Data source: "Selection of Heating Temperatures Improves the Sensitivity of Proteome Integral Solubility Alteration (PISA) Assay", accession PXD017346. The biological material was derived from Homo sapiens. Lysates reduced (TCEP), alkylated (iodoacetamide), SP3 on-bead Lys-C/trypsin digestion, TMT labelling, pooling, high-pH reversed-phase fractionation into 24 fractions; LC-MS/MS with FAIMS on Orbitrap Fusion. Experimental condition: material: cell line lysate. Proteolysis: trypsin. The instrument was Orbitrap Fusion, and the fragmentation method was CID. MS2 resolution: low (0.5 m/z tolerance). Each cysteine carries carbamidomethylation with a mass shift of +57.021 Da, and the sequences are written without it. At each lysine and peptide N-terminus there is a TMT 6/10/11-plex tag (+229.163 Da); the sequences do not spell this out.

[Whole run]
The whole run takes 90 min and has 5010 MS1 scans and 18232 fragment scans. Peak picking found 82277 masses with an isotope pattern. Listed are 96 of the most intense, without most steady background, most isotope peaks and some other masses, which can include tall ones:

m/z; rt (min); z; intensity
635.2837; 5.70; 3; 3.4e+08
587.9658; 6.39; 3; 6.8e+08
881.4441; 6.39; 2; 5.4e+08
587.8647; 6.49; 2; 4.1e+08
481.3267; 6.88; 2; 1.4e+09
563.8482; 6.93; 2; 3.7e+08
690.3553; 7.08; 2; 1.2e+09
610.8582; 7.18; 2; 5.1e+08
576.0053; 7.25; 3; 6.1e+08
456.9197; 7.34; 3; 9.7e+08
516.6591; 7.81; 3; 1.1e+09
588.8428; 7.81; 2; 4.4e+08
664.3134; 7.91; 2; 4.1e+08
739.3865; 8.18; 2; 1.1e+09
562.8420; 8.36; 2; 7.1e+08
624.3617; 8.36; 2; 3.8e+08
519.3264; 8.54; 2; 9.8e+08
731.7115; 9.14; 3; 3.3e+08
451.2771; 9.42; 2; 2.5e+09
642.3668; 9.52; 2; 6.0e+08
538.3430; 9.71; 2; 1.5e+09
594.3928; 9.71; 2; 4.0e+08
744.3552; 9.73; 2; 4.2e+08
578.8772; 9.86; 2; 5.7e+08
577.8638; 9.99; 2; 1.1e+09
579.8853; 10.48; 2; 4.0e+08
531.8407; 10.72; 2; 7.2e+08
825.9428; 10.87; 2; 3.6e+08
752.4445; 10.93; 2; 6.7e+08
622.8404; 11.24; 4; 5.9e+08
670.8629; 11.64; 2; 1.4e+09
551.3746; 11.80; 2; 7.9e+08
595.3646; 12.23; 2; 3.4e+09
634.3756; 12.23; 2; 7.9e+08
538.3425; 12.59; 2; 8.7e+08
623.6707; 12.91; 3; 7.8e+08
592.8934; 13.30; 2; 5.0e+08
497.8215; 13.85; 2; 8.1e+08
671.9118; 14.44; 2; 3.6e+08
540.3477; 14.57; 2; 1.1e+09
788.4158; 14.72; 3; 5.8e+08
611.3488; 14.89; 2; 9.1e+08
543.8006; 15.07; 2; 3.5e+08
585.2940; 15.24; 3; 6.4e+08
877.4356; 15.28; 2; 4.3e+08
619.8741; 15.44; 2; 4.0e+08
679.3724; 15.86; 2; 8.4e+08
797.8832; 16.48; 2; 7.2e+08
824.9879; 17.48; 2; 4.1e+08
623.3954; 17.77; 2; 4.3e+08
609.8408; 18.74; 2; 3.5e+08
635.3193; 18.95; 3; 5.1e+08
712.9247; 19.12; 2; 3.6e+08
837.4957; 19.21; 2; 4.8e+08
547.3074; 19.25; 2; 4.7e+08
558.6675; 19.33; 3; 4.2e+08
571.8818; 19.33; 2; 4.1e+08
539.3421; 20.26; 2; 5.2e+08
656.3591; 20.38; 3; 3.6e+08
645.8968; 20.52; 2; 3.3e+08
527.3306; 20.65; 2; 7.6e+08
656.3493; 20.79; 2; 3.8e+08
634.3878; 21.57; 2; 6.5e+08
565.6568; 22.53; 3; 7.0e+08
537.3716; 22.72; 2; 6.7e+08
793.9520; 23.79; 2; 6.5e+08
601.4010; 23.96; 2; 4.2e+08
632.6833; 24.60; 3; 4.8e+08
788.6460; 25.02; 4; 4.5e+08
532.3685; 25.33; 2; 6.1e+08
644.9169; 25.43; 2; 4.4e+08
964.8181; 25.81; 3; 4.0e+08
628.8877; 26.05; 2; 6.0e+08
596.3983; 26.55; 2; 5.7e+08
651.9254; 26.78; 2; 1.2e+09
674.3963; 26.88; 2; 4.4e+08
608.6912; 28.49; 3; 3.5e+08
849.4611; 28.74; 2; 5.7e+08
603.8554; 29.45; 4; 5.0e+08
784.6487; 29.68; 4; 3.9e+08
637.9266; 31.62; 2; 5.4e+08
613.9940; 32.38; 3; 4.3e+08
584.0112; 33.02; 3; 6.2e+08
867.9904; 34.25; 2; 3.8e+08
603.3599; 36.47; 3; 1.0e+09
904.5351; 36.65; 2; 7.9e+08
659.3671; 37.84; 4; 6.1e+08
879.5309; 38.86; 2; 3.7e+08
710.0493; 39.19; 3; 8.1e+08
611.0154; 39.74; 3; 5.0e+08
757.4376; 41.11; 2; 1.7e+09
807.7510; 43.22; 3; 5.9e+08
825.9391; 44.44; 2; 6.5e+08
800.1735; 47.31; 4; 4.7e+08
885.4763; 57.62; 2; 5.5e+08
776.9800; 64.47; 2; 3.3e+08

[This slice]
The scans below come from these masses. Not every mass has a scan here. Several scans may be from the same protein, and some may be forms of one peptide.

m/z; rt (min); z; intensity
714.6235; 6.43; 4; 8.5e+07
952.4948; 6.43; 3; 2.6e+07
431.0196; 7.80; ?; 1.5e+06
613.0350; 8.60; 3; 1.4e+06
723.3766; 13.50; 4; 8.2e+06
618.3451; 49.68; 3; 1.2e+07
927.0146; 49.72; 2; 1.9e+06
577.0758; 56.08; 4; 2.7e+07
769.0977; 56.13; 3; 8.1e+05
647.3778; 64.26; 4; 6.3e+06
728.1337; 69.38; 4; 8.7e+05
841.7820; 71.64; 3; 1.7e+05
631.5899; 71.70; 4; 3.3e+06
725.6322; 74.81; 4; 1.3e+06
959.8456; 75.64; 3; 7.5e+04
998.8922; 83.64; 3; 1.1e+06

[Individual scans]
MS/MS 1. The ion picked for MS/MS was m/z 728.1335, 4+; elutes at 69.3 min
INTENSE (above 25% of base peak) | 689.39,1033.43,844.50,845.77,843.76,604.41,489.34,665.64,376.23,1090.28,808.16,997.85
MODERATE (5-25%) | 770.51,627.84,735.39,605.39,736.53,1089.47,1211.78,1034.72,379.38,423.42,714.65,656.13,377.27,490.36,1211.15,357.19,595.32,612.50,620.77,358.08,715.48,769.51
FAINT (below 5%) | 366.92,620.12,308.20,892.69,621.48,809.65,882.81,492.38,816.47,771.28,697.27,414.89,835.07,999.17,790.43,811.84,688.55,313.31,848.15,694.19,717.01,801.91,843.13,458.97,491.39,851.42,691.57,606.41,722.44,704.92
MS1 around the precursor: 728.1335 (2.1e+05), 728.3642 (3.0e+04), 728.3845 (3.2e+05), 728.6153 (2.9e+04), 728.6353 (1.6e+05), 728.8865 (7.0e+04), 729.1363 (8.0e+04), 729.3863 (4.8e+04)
Assignments: 376.23 y1 +K | 489.34 y2 +L | 604.41 y3 +D | 770.51 b10^2 | 843.76 b11^2 +F | 997.85 b14^2 +PPL | 1033.43 b15^2 +A | 1089.47 b16^2 +I | 1211.15 b18^2 +QD | 490.36 y2 M+1 | 605.39 y3 M+1
Proposed peptides:
- FSEAEHW[+31.9898]LDYFPPLAIQDLK, 0.75

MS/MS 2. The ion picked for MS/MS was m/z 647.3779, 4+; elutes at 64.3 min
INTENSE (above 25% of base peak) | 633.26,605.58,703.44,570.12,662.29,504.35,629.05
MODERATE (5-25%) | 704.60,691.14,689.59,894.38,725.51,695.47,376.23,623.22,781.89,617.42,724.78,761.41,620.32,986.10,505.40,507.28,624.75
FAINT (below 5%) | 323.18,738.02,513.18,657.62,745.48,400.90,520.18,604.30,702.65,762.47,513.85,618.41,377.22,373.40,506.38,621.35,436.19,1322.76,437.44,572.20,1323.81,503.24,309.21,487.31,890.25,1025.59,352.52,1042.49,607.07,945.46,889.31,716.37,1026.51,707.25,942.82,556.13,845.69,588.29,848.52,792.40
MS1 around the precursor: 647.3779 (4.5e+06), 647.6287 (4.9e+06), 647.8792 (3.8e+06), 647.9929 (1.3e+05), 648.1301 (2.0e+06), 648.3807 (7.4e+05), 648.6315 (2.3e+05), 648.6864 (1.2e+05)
Assignments: 376.23 y1 +K | 504.35 y2 +Q | 617.42 y3 +L | 309.21 y3^2 | 745.48 y4 +Q | 373.40 y4^2 | 633.26 y8^2 | 689.59 y9^2 +L | 724.78 y10^2 +A | 781.89 y11^2 +I | 894.38 y13^2 +PQ | 604.30 b3 +FIN | 703.44 b4 +V | 1025.59 b7 +PPQ | 570.12 b8^2 +I | 605.58 b9^2 +A | 1322.76 b10 +L | 662.29 b10^2 | 487.31 y2-NH3 | 505.40 y2 M+1 | 618.41 y3 M+1 | 704.60 b4 M+1 | 1026.51 b7 M+1 | 1323.81 b10 M+1
Proposed peptides:
- FINVPPQIALPMYQQLQK, 0.99

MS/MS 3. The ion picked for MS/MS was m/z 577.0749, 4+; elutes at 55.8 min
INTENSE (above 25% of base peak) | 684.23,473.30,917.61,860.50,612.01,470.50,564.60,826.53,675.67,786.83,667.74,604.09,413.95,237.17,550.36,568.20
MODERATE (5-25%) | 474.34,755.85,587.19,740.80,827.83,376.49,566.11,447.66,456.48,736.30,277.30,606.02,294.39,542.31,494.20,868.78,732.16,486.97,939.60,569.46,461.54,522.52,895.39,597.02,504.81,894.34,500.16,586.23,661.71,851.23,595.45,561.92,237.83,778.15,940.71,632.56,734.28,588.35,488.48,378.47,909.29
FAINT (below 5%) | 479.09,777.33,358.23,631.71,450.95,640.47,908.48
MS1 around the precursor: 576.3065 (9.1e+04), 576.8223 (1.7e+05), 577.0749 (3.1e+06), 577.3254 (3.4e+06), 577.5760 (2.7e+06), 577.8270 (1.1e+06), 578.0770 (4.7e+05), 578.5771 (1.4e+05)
Assignments: 376.49 y1 +K | 473.30 y2 +P | 587.19 y3 +N | 294.39 y3^2 | 486.97 y6^2 +HTF | 522.52 y7^2 +A | 604.09 y8^2 +Y | 684.23 y9^2 +C | 740.80 y10^2 +L | 494.20 y10^3 | 569.46 b3 +LIL | 640.47 b4 +A | 826.53 b6 +DA | 939.60 b7 +L | 667.74 b10^2 +CYA | 736.30 b11^2 +H | 786.83 b12^2 +T | 474.34 y2 M+1 | 588.35 y3 M+1 | 940.71 b7 M+1
Proposed peptides:
- LILADALCYAHTFNPK, 0.99

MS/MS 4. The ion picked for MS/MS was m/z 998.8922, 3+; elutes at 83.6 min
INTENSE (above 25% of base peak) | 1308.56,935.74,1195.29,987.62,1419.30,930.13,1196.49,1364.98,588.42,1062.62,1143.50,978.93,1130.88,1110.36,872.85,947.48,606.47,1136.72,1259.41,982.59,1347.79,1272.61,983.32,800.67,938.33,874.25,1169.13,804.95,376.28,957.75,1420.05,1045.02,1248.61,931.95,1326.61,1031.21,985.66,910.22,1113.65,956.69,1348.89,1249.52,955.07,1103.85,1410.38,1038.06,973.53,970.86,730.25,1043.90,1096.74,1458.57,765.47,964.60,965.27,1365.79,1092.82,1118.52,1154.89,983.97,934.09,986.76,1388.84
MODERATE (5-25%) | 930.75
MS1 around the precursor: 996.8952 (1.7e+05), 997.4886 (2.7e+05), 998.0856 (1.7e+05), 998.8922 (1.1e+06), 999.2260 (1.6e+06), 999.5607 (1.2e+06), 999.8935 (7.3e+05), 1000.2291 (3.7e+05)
Assignments: 376.28 y1 +K | 1062.62 y5 | 1347.79 y8 +GDI | 874.25 y12^2 | 930.75 y13^2 +I | 1195.29 y18^2 | 1326.61 y20^2 +FD | 606.47 b3 +NFD | 1248.61 b9 | 1118.52 b8-NH3 | 1388.84 b11-H2O | 588.42 y6^2 or b3-H2O | 1249.52 b9 M+1 | 1348.89 y8 M+1
Proposed peptides:
- NFDSLESLISAIQGDIEEAKK, 0.99

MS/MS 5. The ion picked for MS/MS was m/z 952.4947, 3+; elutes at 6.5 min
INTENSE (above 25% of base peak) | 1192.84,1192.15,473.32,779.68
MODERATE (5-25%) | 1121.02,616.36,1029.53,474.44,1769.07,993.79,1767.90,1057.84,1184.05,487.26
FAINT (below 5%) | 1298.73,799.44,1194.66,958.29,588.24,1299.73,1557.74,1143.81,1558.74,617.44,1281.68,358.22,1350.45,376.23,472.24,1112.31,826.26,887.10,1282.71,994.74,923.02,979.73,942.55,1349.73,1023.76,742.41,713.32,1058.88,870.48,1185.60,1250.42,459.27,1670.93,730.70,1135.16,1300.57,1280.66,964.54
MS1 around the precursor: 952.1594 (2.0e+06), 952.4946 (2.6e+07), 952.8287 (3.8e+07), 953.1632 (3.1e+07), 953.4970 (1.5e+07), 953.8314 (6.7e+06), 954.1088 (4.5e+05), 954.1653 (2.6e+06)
Assignments: 376.23 y1 +K | 473.32 y2 +P | 742.41 y5 +PGD | 799.44 y6 +G | 870.48 y7 +A | 1298.73 y12 | 1121.02 y21^2 | 487.26 b2 +QE | 616.36 b3 +E | 713.32 b4 +P | 964.54 b7 +PPG | 1557.74 b12 | 779.68 b12^2 | 958.29 b16^2 | 993.79 b17^2 +A | 1057.84 b19^2 +AG | 1192.15 b22^2 +PGD | 1281.68 y12-NH3 | 474.44 y2 M+1 | 617.44 b3 M+1 | 1282.71 y12-NH3 M+1 | 1299.73 y12 M+1 | 1558.74 b12 M+1
Proposed peptides:
- QEEPPPGPQRPDQSAAAAGPGDPK, 0.99

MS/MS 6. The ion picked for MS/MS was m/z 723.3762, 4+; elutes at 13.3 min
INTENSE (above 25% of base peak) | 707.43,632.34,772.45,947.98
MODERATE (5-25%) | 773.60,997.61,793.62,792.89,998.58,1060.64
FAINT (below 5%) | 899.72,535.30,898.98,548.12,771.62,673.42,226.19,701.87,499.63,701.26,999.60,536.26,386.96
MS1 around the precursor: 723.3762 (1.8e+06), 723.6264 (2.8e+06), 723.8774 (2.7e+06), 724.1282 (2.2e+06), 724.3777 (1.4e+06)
Assignments: 792.89 y11^2 | 898.98 y13^2 +PD | 632.34 y14^3 +P | 707.43 y16^3 +PQ | 673.42 b5 | 772.45 b6 +V | 997.61 b8 +PQ | 548.12 b9^2 +P | 773.60 b6 M+1 | 998.58 b8 M+1
Proposed peptides:
- AVESGVPQPPDPPVQRDEEEEK, 0.90

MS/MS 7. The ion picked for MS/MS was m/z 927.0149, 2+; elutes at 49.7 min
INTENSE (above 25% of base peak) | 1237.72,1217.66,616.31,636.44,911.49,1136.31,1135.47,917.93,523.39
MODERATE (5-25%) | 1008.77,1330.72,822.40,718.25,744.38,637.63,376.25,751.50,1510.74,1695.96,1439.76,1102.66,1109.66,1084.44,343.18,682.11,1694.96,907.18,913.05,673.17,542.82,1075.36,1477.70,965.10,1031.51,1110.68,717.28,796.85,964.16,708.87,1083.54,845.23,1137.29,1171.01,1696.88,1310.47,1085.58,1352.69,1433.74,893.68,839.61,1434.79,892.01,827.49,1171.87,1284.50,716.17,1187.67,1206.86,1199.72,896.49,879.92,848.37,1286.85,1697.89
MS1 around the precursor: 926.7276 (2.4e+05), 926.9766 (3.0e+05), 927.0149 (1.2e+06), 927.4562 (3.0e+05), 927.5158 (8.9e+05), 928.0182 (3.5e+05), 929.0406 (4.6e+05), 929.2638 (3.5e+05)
Assignments: 376.25 y1 +K | 523.39 y2 +F | 636.44 y3 +I | 751.50 y4 +D | 822.40 y5 +A | 1109.66 y7 +TW | 1237.72 y9 +GA | 1352.69 y10 +D | 1439.76 y11 +S | 1510.74 y12 +A | 343.18 b1 +L | 616.31 b4 +ASD | 744.38 b6 +GA | 1031.51 b8 +TW | 1102.66 b9 +A | 1217.66 b10 +D | 1330.72 b11 +I | 1477.70 b12 +F | 827.49 b7-H2O | 1199.72 b10-H2O | 917.93 p-H2O^2 | 637.63 y3 M+1 | 1110.68 y7 M+1
Proposed peptides:
- LASDGATWADIFK, 0.99

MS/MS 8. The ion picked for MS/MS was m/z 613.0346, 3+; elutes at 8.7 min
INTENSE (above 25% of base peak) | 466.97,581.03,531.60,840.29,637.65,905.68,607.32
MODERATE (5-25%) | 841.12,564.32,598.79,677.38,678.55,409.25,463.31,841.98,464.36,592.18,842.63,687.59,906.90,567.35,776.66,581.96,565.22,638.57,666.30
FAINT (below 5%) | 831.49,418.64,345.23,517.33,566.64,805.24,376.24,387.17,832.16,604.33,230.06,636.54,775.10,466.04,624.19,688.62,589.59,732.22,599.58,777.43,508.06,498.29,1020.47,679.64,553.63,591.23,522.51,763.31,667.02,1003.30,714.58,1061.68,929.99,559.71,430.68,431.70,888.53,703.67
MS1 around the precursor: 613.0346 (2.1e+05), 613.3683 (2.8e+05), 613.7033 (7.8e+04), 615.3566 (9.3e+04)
Assignments: 376.24 y1 +K | 463.31 y2 +S | 564.32 y3 +T | 677.38 y4 +L | 776.66 y5 +V | 905.68 y6 +E | 1020.47 y7 +D | 409.25 b3^2 +KTE | 466.97 b4^2 +D | 1061.68 b5 +E | 531.60 b5^2 | 581.03 b6^2 +V | 637.65 b7^2 +L | 607.32 p-H2O^3 | 565.22 y3 M+1
Proposed peptides:
- KTEDEVLTSK, 0.99

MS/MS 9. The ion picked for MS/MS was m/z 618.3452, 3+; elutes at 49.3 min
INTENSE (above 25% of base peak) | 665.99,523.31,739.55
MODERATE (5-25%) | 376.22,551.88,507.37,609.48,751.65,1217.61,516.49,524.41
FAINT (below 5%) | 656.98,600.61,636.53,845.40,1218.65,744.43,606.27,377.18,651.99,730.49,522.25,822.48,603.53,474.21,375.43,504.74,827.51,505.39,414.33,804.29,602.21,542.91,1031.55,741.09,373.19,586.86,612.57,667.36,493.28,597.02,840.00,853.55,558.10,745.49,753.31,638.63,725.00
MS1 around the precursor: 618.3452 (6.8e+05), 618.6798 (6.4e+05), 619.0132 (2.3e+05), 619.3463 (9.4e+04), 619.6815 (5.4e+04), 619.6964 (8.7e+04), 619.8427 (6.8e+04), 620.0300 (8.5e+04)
The same neutral mass as scan 7, in a different charge state and at about the same time. Shared peaks include scan 7's b6, b8, b10, y1, y2, y3, y4 and y5.
Assignments: 376.22 y1 +K | 523.31 y2 +F | 636.53 y3 +I | 751.65 y4 +D | 822.48 y5 +A | 744.43 b6 | 845.40 b7 +T | 1031.55 b8 +W | 516.49 b8^2 | 551.88 b9^2 +A | 1217.61 b10 +D | 609.48 b10^2 | 665.99 b11^2 +I | 739.55 b12^2 +F | 507.37 b8-H2O^2 | 656.98 b11-H2O^2 | 730.49 b12-H2O^2 | 377.18 y1 M+1 | 524.41 y2 M+1 | 745.49 b6 M+1 | 1218.65 b10 M+1
Proposed peptides:
- LASDGATWADIFK, 0.99

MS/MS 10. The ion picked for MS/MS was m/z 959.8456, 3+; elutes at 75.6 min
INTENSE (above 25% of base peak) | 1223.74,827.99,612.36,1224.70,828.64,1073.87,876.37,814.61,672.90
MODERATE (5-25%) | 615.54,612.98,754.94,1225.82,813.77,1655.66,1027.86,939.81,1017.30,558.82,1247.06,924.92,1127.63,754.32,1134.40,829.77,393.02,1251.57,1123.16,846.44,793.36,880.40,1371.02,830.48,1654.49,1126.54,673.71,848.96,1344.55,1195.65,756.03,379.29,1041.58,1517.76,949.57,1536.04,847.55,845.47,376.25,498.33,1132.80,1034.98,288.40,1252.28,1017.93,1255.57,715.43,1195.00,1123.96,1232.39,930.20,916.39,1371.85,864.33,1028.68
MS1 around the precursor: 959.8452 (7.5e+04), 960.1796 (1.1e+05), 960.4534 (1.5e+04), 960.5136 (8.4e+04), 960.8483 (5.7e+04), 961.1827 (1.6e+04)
Assignments: 376.25 y1 +K | 845.47 y5 | 1126.54 y8 +PLA | 1223.74 y9 +P | 612.36 y9^2 | 1371.02 y10 +F | 793.36 b5 | 558.82 b7^2 +HW | 615.54 b8^2 +L | 1344.55 b9 +D | 672.90 b9^2 | 754.32 b10^2 +Y | 827.99 b11^2 +F | 876.37 b12^2 +P | 924.92 b13^2 +P | 1017.30 b15^2 +LA | 1073.87 b16^2 +I | 1195.00 b18^2 +QD | 715.43 y4-NH3 | 1251.57 b19^2 or y19^2 | 1224.70 y9 M+1 | 1371.85 y10 M+1
Proposed peptides:
- FSEAEHWLDYFPPLAIQDLK, 0.99

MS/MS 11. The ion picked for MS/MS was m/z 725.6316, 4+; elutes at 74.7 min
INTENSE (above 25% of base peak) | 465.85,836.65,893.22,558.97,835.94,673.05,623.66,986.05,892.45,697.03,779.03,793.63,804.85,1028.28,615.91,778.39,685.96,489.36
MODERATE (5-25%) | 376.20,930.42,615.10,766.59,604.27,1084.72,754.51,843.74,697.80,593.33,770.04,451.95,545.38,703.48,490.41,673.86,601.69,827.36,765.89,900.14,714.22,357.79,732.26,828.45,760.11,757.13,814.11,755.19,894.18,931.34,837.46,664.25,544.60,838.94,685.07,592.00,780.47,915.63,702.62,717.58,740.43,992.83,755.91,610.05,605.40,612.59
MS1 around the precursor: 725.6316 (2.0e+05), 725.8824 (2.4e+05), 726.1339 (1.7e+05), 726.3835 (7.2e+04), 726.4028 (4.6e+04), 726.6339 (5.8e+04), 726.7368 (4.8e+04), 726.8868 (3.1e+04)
Assignments: none made
Proposed peptides: unassigned

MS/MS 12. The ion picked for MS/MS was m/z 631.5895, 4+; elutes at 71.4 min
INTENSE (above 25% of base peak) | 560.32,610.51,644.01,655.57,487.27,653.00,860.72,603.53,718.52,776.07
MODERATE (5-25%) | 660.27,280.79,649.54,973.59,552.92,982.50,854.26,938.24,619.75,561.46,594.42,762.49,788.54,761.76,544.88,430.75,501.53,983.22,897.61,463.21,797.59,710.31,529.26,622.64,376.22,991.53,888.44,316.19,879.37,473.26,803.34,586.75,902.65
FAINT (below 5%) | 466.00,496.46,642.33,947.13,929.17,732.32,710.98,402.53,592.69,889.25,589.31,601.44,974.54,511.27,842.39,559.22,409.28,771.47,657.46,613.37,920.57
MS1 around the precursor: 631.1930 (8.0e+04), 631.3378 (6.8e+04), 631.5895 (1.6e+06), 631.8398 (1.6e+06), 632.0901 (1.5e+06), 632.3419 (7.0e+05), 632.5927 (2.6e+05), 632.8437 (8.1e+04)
Assignments: 376.22 y1 +K | 463.21 y2 +S | 560.32 y3 +P | 280.79 y3^2 | 501.53 y8^2 | 544.88 y9^2 +S | 610.51 y10^2 +M | 660.27 y11^2 +V | 776.07 y13^2 +MT | 732.32 b4 | 803.34 b5 +A | 973.59 b7 +GI | 487.27 b7^2 | 603.53 b9^2 +MT | 653.00 b10^2 +V | 718.52 b11^2 +M | 761.76 b12^2 +S | 797.59 b13^2 +A | 854.26 b14^2 +L | 897.61 b15^2 +S | 947.13 b16^2 +V | 982.50 b17^2 +A | 644.01 b10-H2O^2 | 788.54 b13-H2O^2 | 938.24 b16-H2O^2 | 561.46 y3 M+1 | 974.54 b7 M+1
Proposed peptides:
- DSWNAGIMTVMSALSVAPSK, 0.99

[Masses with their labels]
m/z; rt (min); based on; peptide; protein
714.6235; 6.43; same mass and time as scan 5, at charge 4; QEEPPPGPQRPDQSAAAAGPGDPK; TRIR
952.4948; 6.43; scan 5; QEEPPPGPQRPDQSAAAAGPGDPK; TRIR
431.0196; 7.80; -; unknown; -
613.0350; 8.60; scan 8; KTEDEVLTSK; TRIR
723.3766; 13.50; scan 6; AVESGVPQPPDPPVQRDEEEEK; BCCIP
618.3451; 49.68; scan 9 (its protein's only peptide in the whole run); LASDGATWADIFK; PLBD2 (rests on one peptide)
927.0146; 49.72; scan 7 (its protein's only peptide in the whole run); LASDGATWADIFK; PLBD2 (rests on one peptide)
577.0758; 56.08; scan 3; LILADALCYAHTFNPK; LAP3
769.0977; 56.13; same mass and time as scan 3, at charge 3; LILADALCYAHTFNPK; LAP3
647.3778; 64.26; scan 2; FINVPPQIALPMYQQLQK; BCCIP
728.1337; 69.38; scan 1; FSEAEHW[+31.9898]LDYFPPLAIQDLK (uncertain); LARS1, if the peptide is right
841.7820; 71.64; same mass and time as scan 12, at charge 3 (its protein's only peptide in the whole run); DSWNAGIMTVMSALSVAPSK; MICOS13 (rests on one peptide)
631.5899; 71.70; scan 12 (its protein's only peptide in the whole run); DSWNAGIMTVMSALSVAPSK; MICOS13 (rests on one peptide)
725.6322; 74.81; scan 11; unknown; -
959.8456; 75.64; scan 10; FSEAEHWLDYFPPLAIQDLK; LARS1
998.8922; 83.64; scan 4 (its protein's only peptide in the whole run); NFDSLESLISAIQGDIEEAKK; RFK (rests on one peptide)

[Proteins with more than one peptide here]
- Scans 2 and 6: 2 peptides of BRCA2 and CDKN1A-interacting protein (BCCIP, Q9P287). These scans cover residues 9-30 and 184-201 of its 314 residues.
- Scans 5 and 8: 2 peptides of Telomerase RNA component interacting RNase (TRIR, Q9BQ61). These scans cover residues 81-104 and 137-146 of its 176 residues.